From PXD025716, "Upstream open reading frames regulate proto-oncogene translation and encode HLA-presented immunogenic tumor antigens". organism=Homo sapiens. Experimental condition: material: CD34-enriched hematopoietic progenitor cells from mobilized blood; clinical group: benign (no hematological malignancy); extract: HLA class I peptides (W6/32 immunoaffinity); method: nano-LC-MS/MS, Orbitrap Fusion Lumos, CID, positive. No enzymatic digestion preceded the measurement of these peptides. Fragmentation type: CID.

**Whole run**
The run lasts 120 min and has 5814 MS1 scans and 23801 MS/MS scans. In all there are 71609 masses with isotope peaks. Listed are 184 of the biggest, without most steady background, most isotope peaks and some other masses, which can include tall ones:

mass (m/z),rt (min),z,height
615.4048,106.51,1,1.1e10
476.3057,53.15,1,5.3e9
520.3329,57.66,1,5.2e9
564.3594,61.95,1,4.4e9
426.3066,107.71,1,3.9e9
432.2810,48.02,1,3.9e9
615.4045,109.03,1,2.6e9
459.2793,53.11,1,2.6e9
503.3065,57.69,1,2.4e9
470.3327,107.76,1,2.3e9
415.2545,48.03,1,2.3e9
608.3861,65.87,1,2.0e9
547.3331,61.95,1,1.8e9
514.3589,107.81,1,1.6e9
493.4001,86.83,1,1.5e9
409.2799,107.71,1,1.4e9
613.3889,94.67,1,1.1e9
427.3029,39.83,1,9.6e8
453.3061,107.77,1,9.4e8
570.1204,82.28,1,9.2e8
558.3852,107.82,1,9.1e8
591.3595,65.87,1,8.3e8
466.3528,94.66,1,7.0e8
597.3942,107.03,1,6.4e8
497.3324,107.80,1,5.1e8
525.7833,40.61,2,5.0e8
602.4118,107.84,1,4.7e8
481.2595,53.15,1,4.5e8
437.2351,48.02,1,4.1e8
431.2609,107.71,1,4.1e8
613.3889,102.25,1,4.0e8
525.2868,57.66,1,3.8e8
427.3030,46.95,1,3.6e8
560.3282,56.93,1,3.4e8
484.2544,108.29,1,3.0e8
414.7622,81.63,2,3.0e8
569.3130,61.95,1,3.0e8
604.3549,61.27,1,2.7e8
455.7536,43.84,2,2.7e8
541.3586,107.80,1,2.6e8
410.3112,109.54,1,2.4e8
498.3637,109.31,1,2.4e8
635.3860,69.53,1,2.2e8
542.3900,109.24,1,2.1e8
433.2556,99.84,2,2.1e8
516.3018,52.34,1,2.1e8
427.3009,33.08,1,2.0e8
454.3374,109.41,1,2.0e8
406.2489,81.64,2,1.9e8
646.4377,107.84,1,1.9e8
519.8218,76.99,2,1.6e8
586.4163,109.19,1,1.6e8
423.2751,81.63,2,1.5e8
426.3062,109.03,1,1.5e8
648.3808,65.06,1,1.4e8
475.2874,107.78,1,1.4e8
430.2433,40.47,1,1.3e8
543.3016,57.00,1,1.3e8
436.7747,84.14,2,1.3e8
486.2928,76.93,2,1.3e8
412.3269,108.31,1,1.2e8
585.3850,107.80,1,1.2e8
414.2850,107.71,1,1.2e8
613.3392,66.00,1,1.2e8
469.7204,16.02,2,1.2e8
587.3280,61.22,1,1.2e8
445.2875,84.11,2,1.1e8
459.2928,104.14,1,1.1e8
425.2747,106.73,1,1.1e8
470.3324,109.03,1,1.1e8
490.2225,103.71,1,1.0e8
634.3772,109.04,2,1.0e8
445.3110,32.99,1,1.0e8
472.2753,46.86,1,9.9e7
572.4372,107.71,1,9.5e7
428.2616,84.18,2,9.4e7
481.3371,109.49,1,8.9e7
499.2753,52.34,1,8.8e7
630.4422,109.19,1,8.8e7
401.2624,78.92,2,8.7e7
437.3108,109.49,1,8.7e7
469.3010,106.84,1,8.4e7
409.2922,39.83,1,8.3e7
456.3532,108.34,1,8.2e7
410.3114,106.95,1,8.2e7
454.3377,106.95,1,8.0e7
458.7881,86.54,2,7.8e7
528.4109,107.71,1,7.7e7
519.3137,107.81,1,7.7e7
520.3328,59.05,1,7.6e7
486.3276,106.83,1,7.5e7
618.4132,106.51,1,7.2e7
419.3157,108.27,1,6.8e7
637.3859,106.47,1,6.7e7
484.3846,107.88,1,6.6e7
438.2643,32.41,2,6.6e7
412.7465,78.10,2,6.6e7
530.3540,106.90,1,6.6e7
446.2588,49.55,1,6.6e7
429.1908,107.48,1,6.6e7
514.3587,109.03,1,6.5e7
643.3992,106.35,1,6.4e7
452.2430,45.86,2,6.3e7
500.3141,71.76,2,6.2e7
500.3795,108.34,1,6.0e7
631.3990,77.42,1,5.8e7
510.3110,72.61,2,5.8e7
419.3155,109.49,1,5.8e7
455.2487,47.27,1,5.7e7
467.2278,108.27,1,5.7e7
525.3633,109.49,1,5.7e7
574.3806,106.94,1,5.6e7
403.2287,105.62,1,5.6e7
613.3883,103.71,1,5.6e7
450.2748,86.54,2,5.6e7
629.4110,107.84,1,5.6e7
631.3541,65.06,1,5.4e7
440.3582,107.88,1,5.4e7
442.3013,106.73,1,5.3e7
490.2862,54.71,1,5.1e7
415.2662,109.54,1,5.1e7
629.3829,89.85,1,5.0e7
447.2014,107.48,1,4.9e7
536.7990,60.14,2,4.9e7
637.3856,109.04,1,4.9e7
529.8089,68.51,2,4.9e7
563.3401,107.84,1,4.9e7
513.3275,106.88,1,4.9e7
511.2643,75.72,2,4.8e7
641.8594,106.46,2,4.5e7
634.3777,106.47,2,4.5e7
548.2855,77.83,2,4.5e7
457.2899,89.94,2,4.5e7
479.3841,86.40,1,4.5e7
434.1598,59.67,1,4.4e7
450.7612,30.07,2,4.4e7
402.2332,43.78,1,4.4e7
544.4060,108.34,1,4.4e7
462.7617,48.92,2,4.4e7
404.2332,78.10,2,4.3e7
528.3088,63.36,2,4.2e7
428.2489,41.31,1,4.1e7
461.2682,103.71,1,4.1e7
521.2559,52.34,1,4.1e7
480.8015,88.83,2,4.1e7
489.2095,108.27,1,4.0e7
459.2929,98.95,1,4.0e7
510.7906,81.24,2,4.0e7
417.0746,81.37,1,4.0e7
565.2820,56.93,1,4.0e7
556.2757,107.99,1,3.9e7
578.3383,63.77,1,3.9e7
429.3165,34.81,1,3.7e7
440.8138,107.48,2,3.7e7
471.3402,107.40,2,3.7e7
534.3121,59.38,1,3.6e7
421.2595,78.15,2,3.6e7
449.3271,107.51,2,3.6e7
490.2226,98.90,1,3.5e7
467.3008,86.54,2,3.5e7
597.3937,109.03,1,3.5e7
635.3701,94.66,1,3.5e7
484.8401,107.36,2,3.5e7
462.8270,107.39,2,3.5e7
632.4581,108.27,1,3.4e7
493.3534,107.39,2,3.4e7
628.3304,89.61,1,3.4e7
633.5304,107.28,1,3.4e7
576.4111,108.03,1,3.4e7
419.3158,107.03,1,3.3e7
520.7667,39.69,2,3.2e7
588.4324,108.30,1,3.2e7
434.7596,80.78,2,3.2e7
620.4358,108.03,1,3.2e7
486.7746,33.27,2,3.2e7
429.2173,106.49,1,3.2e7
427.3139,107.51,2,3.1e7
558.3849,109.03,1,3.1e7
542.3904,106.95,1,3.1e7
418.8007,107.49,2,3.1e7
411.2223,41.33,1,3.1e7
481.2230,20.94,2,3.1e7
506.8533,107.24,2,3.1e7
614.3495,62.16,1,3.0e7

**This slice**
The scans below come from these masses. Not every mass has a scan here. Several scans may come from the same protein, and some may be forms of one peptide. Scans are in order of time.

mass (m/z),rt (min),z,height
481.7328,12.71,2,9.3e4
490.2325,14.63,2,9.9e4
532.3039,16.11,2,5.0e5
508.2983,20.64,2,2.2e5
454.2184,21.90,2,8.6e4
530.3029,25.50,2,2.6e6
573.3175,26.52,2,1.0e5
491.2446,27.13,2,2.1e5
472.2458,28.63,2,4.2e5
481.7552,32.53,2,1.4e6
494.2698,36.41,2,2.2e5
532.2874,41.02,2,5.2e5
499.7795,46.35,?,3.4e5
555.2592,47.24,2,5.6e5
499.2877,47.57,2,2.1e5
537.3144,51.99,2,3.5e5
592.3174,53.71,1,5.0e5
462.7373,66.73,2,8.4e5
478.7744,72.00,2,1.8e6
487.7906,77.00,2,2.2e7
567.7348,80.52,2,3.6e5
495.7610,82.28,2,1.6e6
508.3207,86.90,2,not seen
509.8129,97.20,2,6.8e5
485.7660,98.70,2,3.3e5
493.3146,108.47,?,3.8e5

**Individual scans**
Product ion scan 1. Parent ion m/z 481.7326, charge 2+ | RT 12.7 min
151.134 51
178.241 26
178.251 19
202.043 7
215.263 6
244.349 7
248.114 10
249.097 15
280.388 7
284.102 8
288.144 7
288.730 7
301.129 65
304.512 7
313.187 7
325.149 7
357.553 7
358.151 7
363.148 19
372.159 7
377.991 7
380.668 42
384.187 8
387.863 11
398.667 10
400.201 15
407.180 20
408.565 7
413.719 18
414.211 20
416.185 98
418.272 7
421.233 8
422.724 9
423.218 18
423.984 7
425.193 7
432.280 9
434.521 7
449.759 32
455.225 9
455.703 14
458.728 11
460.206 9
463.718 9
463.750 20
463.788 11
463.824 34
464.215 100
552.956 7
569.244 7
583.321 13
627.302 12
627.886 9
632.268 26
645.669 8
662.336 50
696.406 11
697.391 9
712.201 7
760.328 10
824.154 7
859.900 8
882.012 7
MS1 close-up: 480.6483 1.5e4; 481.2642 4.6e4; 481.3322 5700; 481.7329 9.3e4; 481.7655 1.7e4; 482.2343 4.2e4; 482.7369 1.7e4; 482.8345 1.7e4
Match: YHGHHQAL
Probability: 0.99
What each peak is: [(662.336, "y6"), (400.201, "y7++ +H"), (301.129, "b2 +YH"), (358.151, "b3 +G"), (632.268, "b5 +HH"), (760.328, "b6 +Q"), (380.668, "b6++"), (416.185, "b7++ +A"), (313.187, "y3-H2O"), (407.180, "b7-H2O++"), (460.206, "int GHHQ")]

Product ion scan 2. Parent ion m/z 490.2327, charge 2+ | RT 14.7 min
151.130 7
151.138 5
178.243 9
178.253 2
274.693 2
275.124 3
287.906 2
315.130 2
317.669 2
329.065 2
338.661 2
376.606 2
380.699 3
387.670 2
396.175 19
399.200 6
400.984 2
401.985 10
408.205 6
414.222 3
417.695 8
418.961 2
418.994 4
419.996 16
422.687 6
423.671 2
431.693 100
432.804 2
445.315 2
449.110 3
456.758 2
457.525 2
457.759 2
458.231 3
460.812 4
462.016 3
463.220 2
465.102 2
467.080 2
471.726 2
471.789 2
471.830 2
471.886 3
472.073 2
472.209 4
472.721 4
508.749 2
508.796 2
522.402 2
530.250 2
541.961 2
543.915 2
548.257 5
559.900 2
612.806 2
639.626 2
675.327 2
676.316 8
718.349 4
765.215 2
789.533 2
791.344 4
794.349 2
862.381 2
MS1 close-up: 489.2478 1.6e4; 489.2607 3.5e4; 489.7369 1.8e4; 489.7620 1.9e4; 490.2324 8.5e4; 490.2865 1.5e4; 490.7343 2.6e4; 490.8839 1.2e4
Match: HHSSVQDAV
Probability: 0.95
What each peak is: [(275.124, "b2 +HH"), (548.257, "b5 +SSV"), (676.316, "b6 +Q"), (338.661, "b6++"), (791.344, "b7 +D"), (396.175, "b7++"), (862.381, "b8 +A"), (431.693, "b8++"), (530.250, "b5-H2O"), (422.687, "b8-H2O++"), (315.130, "int QDA")]

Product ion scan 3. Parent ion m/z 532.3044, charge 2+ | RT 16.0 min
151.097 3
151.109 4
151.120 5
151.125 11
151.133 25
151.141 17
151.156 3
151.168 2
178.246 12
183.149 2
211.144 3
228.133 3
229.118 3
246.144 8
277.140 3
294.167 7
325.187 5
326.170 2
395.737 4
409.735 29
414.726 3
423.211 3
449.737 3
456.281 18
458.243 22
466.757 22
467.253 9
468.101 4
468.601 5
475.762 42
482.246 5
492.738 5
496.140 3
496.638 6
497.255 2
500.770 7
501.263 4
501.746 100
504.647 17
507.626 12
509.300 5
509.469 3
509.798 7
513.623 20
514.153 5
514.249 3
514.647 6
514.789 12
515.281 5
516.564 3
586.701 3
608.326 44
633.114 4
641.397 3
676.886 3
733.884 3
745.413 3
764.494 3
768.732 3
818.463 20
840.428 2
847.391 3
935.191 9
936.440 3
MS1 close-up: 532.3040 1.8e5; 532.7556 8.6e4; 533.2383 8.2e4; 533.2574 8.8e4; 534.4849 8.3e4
Match: HREGKPINL
Probability: 0.99
What each peak is: [(246.144, "y2 +NL"), (456.281, "y4 +PI"), (641.397, "y6 +GK"), (294.167, "b2 +HR"), (423.211, "b3 +E"), (608.326, "b5 +GK"), (818.463, "b7 +PI"), (409.735, "b7++"), (466.757, "b8++ +N"), (228.133, "y2-H2O"), (229.118, "y2-NH3"), (277.140, "b2-NH3"), (458.243, "b8-NH3++"), (325.187, "int PIN")]

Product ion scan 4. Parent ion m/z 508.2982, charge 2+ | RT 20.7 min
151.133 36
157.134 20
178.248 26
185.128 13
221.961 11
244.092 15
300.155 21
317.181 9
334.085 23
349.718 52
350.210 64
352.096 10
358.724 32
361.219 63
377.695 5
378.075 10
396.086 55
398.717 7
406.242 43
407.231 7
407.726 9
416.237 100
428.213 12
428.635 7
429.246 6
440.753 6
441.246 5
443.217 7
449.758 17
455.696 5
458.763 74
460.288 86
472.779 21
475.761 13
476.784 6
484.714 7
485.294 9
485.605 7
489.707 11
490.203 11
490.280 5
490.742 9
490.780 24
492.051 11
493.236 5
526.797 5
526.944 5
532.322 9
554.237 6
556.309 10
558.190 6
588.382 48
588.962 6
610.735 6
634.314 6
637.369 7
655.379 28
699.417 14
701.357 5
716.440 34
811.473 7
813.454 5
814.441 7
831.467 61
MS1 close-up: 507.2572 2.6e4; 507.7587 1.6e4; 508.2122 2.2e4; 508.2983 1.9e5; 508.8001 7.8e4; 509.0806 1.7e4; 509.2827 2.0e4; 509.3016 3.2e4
Match: ALDQKVRSV
Probability: 0.99
What each peak is: [(361.219, "y3 +RSV"), (460.288, "y4 +V"), (588.382, "y5 +K"), (716.440, "y6 +Q"), (358.724, "y6++"), (831.467, "y7 +D"), (416.237, "y7++"), (472.779, "y8++ +L"), (185.128, "b2 +AL"), (300.155, "b3 +D"), (428.213, "b4 +Q"), (556.309, "b5 +K"), (655.379, "b6 +V"), (811.473, "b7 +R"), (406.242, "b7++"), (449.758, "b8++ +S"), (699.417, "y6-NH3"), (349.718, "y6-H2O++"), (350.210, "y6-NH3++"), (813.454, "y7-H2O"), (814.441, "y7-NH3"), (407.231, "y7-H2O++"), (407.726, "y7-NH3++"), (637.369, "b6-H2O"), (440.753, "b8-H2O++"), (441.246, "b8-NH3++"), (157.134, "a2"), (244.092, "int DQ")]

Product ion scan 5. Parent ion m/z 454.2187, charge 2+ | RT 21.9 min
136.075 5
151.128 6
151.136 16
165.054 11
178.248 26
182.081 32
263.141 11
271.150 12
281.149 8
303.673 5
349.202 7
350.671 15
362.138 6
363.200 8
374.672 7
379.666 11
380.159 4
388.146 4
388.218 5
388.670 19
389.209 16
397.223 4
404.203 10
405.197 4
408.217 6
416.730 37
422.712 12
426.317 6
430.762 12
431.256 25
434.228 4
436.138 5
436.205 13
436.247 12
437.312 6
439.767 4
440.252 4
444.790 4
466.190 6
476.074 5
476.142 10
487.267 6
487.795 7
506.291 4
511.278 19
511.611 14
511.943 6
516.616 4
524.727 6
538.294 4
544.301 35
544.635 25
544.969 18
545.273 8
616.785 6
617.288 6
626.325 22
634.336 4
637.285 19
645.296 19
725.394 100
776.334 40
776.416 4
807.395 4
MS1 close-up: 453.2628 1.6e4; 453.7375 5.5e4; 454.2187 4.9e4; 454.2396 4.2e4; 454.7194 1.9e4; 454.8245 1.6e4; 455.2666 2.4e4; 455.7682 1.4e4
Match: NRTGSEML
Probability: 0.65
What each peak is: [(263.141, "y2 +ML"), (637.285, "y6"), (271.150, "b2 +NR"), (645.296, "b6"), (776.334, "b7 +M"), (388.670, "b7++"), (379.666, "b7-H2O++"), (380.159, "b7-NH3++")]

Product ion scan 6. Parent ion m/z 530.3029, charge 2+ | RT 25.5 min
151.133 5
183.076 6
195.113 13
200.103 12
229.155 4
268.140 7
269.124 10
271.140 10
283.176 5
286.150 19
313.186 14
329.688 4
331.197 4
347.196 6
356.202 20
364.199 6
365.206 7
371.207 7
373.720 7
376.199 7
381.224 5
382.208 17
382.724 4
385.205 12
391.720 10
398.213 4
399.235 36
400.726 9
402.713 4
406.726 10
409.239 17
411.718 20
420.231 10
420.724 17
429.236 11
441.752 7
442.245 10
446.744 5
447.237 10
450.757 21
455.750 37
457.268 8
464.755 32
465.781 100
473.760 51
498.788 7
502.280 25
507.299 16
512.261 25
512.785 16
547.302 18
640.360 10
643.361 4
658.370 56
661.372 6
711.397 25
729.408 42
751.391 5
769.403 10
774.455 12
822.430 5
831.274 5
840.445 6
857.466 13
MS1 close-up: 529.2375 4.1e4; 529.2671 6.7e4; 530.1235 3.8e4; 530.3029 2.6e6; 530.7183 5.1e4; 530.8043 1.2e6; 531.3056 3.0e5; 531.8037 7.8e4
Match: ERIMKAQAL
Probability: 0.99
What each peak is: [(331.197, "y3 +QAL"), (661.372, "y6 +MKA"), (774.455, "y7 +I"), (465.781, "y8++ +R"), (286.150, "b2 +ER"), (399.235, "b3 +I"), (658.370, "b5 +MK"), (329.688, "b5++"), (729.408, "b6 +A"), (365.206, "b6++"), (857.466, "b7 +Q"), (429.236, "b7++"), (464.755, "b8++ +A"), (313.186, "y3-H2O"), (385.205, "y4-NH3"), (457.268, "y8-NH3++"), (268.140, "b2-H2O"), (269.124, "b2-NH3"), (381.224, "b3-H2O"), (382.208, "b3-NH3"), (512.261, "b4-H2O"), (640.360, "b5-H2O"), (711.397, "b6-H2O"), (356.202, "b6-H2O++"), (840.445, "b7-NH3"), (420.231, "b7-H2O++"), (420.724, "b7-NH3++"), (455.750, "b8-H2O++"), (200.103, "int AQ"), (271.140, "int AQA")]

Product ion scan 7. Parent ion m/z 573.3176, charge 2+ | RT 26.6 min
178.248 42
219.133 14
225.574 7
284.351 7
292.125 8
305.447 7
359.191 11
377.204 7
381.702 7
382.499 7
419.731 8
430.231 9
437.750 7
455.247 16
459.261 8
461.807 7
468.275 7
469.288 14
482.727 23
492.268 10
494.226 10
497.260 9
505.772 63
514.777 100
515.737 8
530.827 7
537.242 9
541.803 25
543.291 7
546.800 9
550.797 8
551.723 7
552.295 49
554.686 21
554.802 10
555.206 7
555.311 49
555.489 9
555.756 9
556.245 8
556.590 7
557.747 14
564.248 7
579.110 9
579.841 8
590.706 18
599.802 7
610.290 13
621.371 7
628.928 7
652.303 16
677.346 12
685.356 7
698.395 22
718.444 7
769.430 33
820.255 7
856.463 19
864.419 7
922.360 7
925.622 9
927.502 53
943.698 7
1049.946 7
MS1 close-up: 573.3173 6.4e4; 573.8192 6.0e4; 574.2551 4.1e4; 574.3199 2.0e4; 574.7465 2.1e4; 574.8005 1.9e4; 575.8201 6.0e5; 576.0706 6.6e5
Match: ARLQTQASATV
Probability: 0.99
What each peak is: [(219.133, "y2 +TV"), (377.204, "y4 +SA"), (677.346, "y7 +TQA"), (469.288, "b4"), (698.395, "b6 +TQ"), (769.430, "b7 +A"), (856.463, "b8 +S"), (927.502, "b9 +A"), (514.777, "b10++ +T"), (359.191, "y4-H2O"), (430.231, "y5-H2O"), (419.731, "b8-H2O++"), (455.247, "b9-H2O++"), (505.772, "b10-H2O++")]

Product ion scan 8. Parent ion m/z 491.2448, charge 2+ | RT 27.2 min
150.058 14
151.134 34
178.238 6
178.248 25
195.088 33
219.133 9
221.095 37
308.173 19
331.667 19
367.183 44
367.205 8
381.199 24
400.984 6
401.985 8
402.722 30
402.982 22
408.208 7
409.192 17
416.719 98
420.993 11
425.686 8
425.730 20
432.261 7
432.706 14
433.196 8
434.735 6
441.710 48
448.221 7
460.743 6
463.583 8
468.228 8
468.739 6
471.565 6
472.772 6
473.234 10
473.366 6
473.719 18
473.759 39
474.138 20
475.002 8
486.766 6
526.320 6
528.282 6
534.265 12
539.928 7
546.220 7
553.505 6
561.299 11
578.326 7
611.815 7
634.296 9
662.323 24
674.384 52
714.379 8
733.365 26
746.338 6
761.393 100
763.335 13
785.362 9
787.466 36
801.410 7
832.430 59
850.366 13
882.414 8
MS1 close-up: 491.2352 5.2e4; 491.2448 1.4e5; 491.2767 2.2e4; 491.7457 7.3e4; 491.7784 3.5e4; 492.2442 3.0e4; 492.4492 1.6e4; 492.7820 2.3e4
Match: VPAEHQVAM
Probability: 0.99
What each peak is: [(150.058, "y1 +M"), (221.095, "y2 +A"), (448.221, "y4 +QV"), (785.362, "y7 +AEH"), (882.414, "y8 +P"), (441.710, "y8++"), (534.265, "b5"), (662.323, "b6 +Q"), (331.667, "b6++"), (761.393, "b7 +V"), (381.199, "b7++"), (832.430, "b8 +A"), (416.719, "b8++"), (432.706, "y8-H2O++"), (433.196, "y8-NH3++"), (408.208, "b8-NH3++")]

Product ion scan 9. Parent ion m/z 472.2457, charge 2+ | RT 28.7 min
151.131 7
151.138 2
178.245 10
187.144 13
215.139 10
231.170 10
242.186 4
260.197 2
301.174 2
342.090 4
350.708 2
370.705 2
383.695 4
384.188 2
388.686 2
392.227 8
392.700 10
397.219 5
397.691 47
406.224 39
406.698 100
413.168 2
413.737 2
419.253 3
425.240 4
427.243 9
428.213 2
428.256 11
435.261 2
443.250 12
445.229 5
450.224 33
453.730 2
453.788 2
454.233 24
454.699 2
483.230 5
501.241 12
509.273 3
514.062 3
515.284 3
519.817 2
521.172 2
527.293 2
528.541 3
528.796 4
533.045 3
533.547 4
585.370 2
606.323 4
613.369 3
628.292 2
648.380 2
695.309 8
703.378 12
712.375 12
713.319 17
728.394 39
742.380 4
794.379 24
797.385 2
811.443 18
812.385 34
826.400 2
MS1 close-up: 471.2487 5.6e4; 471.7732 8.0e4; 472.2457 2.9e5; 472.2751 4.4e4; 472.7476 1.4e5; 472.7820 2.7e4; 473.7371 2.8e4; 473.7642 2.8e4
Match: ERAGSPDVL
Probability: 0.90
What each peak is: [(231.170, "y2 +VL"), (443.250, "y4 +PD"), (501.241, "b5"), (713.319, "b7 +PD"), (812.385, "b8 +V"), (406.698, "b8++"), (425.240, "y4-H2O"), (483.230, "b5-H2O"), (695.309, "b7-H2O"), (794.379, "b8-H2O"), (397.691, "b8-H2O++")]

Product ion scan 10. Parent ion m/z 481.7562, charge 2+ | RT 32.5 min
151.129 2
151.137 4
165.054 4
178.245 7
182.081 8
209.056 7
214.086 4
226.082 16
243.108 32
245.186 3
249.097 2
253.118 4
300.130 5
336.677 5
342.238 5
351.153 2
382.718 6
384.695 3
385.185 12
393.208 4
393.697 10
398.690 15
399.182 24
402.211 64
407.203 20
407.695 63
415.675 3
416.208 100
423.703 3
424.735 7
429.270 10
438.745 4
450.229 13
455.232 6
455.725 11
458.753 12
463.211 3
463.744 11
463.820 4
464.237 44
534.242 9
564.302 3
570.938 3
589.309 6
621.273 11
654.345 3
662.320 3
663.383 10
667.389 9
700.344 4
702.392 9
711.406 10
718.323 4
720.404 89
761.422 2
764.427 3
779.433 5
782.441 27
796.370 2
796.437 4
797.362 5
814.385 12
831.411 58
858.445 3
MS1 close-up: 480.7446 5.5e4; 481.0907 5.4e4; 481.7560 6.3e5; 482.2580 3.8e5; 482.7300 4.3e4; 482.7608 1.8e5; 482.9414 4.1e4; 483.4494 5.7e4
Match: NQGPHSPIL
Probability: 0.99
What each peak is: [(245.186, "y2 +IL"), (342.238, "y3 +P"), (429.270, "y4 +S"), (663.383, "y6 +PH"), (720.404, "y7 +G"), (424.735, "y8++ +Q"), (243.108, "b2 +NQ"), (300.130, "b3 +G"), (534.242, "b5 +PH"), (621.273, "b6 +S"), (718.323, "b7 +P"), (831.411, "b8 +I"), (416.208, "b8++"), (702.392, "y7-H2O"), (226.082, "b2-NH3"), (351.153, "b7-NH3++"), (814.385, "b8-NH3"), (407.203, "b8-H2O++"), (407.695, "b8-NH3++")]
Probably co-isolated: SPSKPTLAY (2+, m/z 482.26): y1 182.081, y2 253.118, y5 564.302, b7 711.406, y7 779.433, b8 782.441

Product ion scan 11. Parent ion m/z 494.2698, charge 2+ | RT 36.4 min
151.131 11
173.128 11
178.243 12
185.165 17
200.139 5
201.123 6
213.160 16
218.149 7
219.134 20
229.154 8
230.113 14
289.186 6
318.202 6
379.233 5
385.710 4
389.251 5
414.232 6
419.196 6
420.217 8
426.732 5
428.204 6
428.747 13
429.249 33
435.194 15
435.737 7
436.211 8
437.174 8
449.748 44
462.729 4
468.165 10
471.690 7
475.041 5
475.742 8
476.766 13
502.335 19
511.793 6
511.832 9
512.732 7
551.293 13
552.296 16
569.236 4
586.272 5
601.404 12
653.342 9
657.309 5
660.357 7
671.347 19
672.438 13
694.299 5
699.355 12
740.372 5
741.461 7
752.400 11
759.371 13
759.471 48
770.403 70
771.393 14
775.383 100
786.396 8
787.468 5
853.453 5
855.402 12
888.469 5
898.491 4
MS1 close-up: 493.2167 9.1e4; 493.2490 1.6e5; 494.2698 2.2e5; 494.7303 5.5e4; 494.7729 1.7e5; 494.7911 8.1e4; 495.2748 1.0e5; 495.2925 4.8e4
Match: VLDEEIAKA
Probability: 0.99
What each peak is: [(218.149, "y2 +KA"), (289.186, "y3 +A"), (660.357, "y6 +EEI"), (775.383, "y7 +D"), (888.469, "y8 +L"), (213.160, "b2 +VL"), (586.272, "b5 +DEE"), (699.355, "b6 +I"), (770.403, "b7 +A"), (898.491, "b8 +K"), (449.748, "b8++"), (200.139, "y2-H2O"), (201.123, "y2-NH3"), (435.737, "y8-H2O++"), (185.165, "a2")]

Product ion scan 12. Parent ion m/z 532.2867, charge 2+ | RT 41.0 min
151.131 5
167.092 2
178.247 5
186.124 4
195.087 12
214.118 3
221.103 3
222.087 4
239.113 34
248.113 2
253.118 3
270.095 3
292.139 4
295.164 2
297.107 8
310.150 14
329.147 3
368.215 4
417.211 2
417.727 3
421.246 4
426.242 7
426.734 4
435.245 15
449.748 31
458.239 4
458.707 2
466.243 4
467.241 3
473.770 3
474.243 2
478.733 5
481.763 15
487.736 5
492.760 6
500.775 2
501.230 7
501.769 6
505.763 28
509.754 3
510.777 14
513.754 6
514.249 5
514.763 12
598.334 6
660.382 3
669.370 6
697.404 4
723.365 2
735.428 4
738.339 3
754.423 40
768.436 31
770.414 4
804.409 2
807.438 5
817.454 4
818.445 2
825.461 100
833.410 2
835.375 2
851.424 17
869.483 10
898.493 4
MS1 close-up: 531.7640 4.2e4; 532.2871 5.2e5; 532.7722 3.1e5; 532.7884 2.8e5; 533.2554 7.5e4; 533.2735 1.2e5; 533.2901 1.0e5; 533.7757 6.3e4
Match: THAGVRLYF
Probability: 0.99
What each peak is: [(329.147, "y2 +YF"), (598.334, "y4 +RL"), (697.404, "y5 +V"), (754.423, "y6 +G"), (825.461, "y7 +A"), (481.763, "y8++ +H"), (239.113, "b2 +TH"), (310.150, "b3 +A"), (466.243, "b5 +GV"), (735.428, "b7 +RL"), (368.215, "b7++"), (898.493, "b8 +Y"), (449.748, "b8++"), (221.103, "b2-H2O"), (292.139, "b3-H2O")]

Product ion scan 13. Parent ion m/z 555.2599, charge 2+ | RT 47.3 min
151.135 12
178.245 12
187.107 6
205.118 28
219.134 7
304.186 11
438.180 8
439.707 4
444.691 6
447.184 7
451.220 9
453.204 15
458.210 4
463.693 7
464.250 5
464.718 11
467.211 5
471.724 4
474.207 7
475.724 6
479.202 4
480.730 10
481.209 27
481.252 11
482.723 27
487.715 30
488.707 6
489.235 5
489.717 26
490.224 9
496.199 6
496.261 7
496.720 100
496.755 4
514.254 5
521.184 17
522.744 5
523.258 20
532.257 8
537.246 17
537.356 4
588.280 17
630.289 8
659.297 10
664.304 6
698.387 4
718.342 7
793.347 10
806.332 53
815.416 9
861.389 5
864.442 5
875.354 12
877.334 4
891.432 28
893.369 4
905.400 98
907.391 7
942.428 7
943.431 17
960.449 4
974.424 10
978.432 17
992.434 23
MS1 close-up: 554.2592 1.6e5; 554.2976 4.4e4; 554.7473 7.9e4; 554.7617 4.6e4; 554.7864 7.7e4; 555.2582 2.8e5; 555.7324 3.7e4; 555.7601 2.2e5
Match: YMNHIM(ox)VSV
Probability: 0.99
What each peak is: [(205.118, "y2 +SV"), (304.186, "y3 +V"), (451.220, "y4 +M(ox)"), (659.297, "b5"), (806.332, "b6 +M(ox)"), (905.400, "b7 +V"), (453.204, "b7++"), (992.434, "b8 +S"), (496.720, "b8++"), (187.107, "y2-H2O"), (464.718, "y8-H2O++"), (444.691, "b7-NH3++"), (974.424, "b8-H2O"), (487.715, "b8-H2O++"), (523.258, "p-CH4SO++")]

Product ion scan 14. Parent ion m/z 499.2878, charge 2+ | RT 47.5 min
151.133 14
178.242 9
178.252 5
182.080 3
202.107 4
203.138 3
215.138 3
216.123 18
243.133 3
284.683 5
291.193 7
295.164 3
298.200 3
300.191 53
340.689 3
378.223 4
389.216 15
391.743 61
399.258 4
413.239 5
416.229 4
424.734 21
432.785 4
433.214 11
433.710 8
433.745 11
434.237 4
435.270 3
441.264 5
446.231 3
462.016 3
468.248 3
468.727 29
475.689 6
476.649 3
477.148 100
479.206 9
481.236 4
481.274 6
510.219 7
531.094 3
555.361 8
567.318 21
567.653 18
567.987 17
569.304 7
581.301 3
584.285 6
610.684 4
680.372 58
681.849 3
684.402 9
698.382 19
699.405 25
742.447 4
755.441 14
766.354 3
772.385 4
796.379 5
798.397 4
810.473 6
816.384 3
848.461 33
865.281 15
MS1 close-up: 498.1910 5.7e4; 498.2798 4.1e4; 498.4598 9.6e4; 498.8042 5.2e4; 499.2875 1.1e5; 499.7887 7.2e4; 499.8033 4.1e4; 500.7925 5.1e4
Match: ELAERVPAI
Probability: 0.99
What each peak is: [(203.138, "y2 +AI"), (300.191, "y3 +P"), (399.258, "y4 +V"), (555.361, "y5 +R"), (684.402, "y6 +E"), (755.441, "y7 +A"), (378.223, "y7++"), (243.133, "b2 +EL"), (698.382, "b6"), (581.301, "b5-H2O"), (680.372, "b6-H2O"), (340.689, "b6-H2O++"), (389.216, "b7-H2O++"), (848.461, "b8-H2O"), (424.734, "b8-H2O++"), (215.138, "a2")]

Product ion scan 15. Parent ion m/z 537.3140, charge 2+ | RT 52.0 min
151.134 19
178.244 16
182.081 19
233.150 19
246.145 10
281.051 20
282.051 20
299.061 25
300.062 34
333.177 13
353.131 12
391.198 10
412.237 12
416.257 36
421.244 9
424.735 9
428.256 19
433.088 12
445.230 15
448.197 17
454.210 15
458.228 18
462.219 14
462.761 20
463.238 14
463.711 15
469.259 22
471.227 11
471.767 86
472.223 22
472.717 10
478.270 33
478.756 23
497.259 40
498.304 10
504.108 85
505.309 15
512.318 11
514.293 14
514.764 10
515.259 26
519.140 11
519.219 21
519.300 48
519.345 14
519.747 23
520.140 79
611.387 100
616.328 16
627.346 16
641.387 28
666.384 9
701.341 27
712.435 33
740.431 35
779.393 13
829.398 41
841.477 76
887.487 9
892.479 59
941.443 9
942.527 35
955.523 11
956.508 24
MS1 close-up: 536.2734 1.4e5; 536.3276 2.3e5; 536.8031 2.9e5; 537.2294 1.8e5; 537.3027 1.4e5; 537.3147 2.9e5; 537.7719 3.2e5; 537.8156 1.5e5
Match: RLIEVTETI
Probability: 0.99
What each peak is: [(233.150, "y2 +TI"), (463.238, "y4 +TE"), (512.318, "b4"), (611.387, "b5 +V"), (712.435, "b6 +T"), (841.477, "b7 +E"), (421.244, "b7++"), (942.527, "b8 +T"), (471.767, "b8++"), (445.230, "y4-H2O"), (412.237, "b7-H2O++"), (462.761, "b8-H2O++")]
Probably co-isolated: FHYPGVQNL (2+, m/z 537.77): y2 246.145, b3 448.197, y6 627.346, b6 701.341, b7 829.398

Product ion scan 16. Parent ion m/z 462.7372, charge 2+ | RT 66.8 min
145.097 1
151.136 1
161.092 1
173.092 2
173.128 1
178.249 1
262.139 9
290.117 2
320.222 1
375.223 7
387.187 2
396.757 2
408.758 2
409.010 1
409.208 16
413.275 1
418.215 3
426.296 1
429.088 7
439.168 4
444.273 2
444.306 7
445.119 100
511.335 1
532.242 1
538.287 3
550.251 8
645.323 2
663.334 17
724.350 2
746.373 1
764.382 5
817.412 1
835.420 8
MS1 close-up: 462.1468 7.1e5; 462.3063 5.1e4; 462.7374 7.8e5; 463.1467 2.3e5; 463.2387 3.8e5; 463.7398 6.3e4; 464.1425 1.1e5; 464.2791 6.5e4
Match: SLADYITAA
Probability: 0.99
What each peak is: [(161.092, "y2 +AA"), (262.139, "y3 +T"), (375.223, "y4 +I"), (538.287, "y5 +Y"), (724.350, "y7 +AD"), (387.187, "b4"), (550.251, "b5 +Y"), (663.334, "b6 +I"), (764.382, "b7 +T"), (835.420, "b8 +A"), (532.242, "b5-H2O"), (645.323, "b6-H2O"), (746.373, "b7-H2O"), (817.412, "b8-H2O"), (173.128, "a2")]

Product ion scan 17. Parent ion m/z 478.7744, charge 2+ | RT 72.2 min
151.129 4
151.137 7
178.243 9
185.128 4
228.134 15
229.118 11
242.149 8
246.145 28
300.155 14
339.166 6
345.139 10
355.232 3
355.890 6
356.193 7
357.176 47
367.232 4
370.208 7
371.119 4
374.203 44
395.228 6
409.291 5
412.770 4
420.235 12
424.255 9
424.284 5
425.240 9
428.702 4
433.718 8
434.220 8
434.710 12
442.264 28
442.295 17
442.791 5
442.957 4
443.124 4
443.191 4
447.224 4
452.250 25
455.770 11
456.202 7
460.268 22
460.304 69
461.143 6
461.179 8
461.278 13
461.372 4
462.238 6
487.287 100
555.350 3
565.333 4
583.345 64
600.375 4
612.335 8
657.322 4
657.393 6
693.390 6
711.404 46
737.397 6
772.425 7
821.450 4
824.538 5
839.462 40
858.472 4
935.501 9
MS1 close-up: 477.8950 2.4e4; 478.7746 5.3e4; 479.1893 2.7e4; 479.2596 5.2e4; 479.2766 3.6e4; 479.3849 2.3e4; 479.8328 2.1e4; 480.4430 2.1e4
Match: ALDGLLQQV
Probability: 0.99
What each peak is: [(246.145, "y2 +QV"), (374.203, "y3 +Q"), (487.287, "y4 +L"), (600.375, "y5 +L"), (657.393, "y6 +G"), (772.425, "y7 +D"), (185.128, "b2 +AL"), (300.155, "b3 +D"), (357.176, "b4 +G"), (583.345, "b6 +LL"), (711.404, "b7 +Q"), (839.462, "b8 +Q"), (228.134, "y2-H2O"), (229.118, "y2-NH3"), (356.193, "y3-H2O"), (339.166, "b4-H2O"), (452.250, "b5-H2O"), (565.333, "b6-H2O"), (693.390, "b7-H2O"), (821.450, "b8-H2O"), (555.350, "a6"), (242.149, "int LQ"), (355.232, "int LLQ"), (370.208, "int LQQ")]

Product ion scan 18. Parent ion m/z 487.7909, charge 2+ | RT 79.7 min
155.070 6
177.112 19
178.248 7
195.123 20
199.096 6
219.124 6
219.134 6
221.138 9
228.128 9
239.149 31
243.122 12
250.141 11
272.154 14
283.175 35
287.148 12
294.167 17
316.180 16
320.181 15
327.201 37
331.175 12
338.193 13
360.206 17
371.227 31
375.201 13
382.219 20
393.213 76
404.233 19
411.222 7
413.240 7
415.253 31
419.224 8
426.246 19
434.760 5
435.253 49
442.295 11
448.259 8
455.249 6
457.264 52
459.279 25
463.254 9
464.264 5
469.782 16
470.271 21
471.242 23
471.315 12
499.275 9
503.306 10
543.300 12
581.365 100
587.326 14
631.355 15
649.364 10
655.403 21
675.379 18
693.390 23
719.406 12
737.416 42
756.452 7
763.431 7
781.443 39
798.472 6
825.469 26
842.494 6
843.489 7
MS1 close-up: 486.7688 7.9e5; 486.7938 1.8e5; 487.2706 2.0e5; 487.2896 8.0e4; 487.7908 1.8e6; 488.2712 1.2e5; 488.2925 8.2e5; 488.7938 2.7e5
Match: LLLDTVTSI
Probability: 0.70
What each peak is: [(219.134, "y2 +SI"), (320.181, "y3 +T"), (655.403, "b6"), (756.452, "b7 +T"), (843.489, "b8 +S"), (825.469, "b8-H2O")]

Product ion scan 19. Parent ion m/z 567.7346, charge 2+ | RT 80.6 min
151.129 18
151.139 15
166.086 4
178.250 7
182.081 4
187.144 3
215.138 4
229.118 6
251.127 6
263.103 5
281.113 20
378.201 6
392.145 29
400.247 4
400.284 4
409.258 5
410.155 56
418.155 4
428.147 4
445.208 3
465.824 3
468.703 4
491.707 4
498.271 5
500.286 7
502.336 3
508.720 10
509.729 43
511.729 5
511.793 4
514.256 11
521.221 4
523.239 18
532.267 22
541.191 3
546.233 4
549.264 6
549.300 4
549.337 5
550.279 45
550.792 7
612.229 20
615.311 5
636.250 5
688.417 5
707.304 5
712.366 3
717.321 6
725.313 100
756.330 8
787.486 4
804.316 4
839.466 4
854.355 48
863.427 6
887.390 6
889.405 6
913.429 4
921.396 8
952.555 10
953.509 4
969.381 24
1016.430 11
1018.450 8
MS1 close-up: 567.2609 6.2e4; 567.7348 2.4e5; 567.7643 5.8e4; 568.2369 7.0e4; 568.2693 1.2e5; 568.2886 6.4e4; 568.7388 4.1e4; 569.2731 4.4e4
Match: YFDDALEDF
Probability: 0.99
What each peak is: [(166.086, "y1 +F"), (281.113, "y2 +D"), (410.155, "y3 +E"), (523.239, "y4 +L"), (541.191, "b4"), (612.229, "b5 +A"), (725.313, "b6 +L"), (854.355, "b7 +E"), (969.381, "b8 +D"), (263.103, "y2-H2O"), (392.145, "y3-H2O"), (707.304, "b6-H2O")]

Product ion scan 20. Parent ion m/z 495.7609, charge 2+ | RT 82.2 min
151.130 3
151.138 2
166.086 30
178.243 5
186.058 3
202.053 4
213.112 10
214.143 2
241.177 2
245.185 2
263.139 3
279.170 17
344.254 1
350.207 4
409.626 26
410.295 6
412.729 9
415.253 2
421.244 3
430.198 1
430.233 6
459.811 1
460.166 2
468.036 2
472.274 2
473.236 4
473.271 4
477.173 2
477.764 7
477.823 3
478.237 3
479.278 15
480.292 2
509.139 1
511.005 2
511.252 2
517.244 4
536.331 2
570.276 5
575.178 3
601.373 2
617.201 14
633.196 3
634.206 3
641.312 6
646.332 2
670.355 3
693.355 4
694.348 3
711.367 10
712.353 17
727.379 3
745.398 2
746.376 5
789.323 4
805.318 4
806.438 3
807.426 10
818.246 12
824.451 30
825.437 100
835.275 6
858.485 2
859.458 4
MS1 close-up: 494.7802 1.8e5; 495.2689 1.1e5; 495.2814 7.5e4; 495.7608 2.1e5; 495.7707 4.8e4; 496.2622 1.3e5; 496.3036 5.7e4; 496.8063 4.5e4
Match: TPEELAALF
Probability: 0.99
What each peak is: [(166.086, "y1 +F"), (279.170, "y2 +L"), (350.207, "y3 +A"), (421.244, "y4 +A"), (570.276, "b5"), (641.312, "b6 +A"), (712.353, "b7 +A"), (825.437, "b8 +L"), (807.426, "b8-H2O")]

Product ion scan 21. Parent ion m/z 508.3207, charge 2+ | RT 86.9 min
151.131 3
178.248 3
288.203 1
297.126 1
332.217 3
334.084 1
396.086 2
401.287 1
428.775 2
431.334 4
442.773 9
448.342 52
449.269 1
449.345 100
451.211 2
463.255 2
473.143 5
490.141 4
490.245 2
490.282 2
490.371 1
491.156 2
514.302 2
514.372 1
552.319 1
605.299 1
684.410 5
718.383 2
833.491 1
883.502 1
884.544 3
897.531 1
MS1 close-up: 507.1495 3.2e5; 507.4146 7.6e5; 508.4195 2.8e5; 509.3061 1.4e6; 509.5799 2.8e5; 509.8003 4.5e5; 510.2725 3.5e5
Match: SLMGILLRI
Probability: 0.90
What each peak is: [(288.203, "y2 +RI"), (401.287, "y3 +L"), (514.372, "y4 +L"), (884.544, "b8"), (442.773, "b8++")]

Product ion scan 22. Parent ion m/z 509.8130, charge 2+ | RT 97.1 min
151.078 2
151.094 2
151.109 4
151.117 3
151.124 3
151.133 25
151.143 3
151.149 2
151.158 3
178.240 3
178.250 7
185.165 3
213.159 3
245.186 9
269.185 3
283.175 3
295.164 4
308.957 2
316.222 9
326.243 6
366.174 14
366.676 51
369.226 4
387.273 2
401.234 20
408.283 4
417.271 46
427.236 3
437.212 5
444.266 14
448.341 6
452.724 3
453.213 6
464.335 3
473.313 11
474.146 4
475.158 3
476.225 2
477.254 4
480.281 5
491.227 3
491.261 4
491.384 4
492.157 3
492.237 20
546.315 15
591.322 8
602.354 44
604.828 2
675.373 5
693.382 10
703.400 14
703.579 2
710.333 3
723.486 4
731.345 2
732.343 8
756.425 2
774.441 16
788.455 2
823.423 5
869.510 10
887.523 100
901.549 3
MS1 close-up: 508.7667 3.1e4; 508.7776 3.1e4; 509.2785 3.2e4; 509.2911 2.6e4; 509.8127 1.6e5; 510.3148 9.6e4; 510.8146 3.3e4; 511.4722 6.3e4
Match: VLLFETALL
Probability: 0.99
What each peak is: [(245.186, "y2 +LL"), (316.222, "y3 +A"), (417.271, "y4 +T"), (546.315, "y5 +E"), (693.382, "y6 +F"), (213.159, "b2 +VL"), (326.243, "b3 +L"), (473.313, "b4 +F"), (602.354, "b5 +E"), (703.400, "b6 +T"), (774.441, "b7 +A"), (887.523, "b8 +L"), (675.373, "y6-H2O"), (788.455, "y7-H2O"), (901.549, "y8-H2O"), (756.425, "b7-H2O"), (869.510, "b8-H2O"), (185.165, "a2")]

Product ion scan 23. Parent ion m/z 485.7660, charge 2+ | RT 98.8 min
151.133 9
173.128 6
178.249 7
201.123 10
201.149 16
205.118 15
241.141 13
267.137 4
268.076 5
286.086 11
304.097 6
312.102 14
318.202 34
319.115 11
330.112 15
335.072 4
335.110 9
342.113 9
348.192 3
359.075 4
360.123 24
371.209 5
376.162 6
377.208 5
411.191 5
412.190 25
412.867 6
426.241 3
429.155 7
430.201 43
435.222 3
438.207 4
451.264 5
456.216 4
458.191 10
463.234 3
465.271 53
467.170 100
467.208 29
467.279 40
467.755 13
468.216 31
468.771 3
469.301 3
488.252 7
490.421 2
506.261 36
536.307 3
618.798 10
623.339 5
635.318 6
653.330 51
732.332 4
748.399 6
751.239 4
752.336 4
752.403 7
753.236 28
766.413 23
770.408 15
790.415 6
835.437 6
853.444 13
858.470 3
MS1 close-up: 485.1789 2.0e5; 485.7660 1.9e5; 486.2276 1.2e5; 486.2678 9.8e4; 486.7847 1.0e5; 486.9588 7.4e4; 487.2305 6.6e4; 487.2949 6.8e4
Match: SIFSAFLSV
Probability: 0.99
What each peak is: [(205.118, "y2 +SV"), (318.202, "y3 +L"), (465.271, "y4 +F"), (536.307, "y5 +A"), (623.339, "y6 +S"), (770.408, "y7 +F"), (201.123, "b2 +SI"), (348.192, "b3 +F"), (435.222, "b4 +S"), (506.261, "b5 +A"), (653.330, "b6 +F"), (766.413, "b7 +L"), (853.444, "b8 +S"), (752.403, "y7-H2O"), (488.252, "b5-H2O"), (635.318, "b6-H2O"), (748.399, "b7-H2O"), (835.437, "b8-H2O"), (173.128, "a2")]

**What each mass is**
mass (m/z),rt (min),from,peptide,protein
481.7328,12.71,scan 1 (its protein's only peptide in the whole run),YHGHHQAL,ANKRD28 (rests on one peptide)
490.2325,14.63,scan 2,HHSSVQDAV,NUP155
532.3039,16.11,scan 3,HREGKPINL,ETV6
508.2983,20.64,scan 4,ALDQKVRSV,MAP1A
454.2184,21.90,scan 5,NRTGSEML (uncertain),"NOP9, if the peptide is right"
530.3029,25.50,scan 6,ERIMKAQAL,HSP90AB1 (or a close relative)
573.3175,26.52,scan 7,ARLQTQASATV,HDLBP
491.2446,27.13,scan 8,VPAEHQVAM,NOP9
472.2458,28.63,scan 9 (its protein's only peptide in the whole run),ERAGSPDVL,ZNF740 (rests on one peptide)
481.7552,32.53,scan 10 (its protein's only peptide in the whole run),NQGPHSPIL,CCDC134 (rests on one peptide)
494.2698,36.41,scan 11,VLDEEIAKA,MACF1
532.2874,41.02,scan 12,THAGVRLYF,NUP155
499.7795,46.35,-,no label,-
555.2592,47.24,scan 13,YMNHIM(ox)VSV,ETV6
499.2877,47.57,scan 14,ELAERVPAI,NCAPD2
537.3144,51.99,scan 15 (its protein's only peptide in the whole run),RLIEVTETI,CNPY3 (rests on one peptide)
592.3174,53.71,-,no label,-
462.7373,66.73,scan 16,SLADYITAA,MCM7
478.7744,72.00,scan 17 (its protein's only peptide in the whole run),ALDGLLQQV,ELL (rests on one peptide)
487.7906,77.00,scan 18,LLLDTVTSI (uncertain),"MAP1A, if the peptide is right"
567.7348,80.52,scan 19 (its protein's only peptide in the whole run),YFDDALEDF,TTC32 (rests on one peptide)
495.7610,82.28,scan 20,TPEELAALF,RBM14
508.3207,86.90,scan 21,SLMGILLRI,CARD8
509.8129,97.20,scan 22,VLLFETALL,HSP90AB1 (or a close relative)
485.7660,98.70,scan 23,SIFSAFLSV,NCAPD2
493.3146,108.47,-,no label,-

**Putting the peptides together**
- Scans 2 and 12: 2 peptides of Nuclear pore complex protein Nup155 (NUP155, O75694). These scans cover residues 362-370 and 1167-1175 of its 1391 residues.
- Scans 3 and 13: 2 peptides of Transcription factor ETV6 (ETV6, P41212). These scans cover residues 298-306 and 314-322 of its 452 residues.
- Scans 6 and 22: 2 peptides of Heat shock protein HSP 90-beta (HSP90AB1, P08238). These scans cover residues 603-611 and 656-664 of its 724 residues. Each could also come from a close relative.
- Scans 14 and 23: 2 peptides of Condensin complex subunit 1 (NCAPD2, Q15021). These scans cover residues 306-314 and 1258-1266 of its 1401 residues.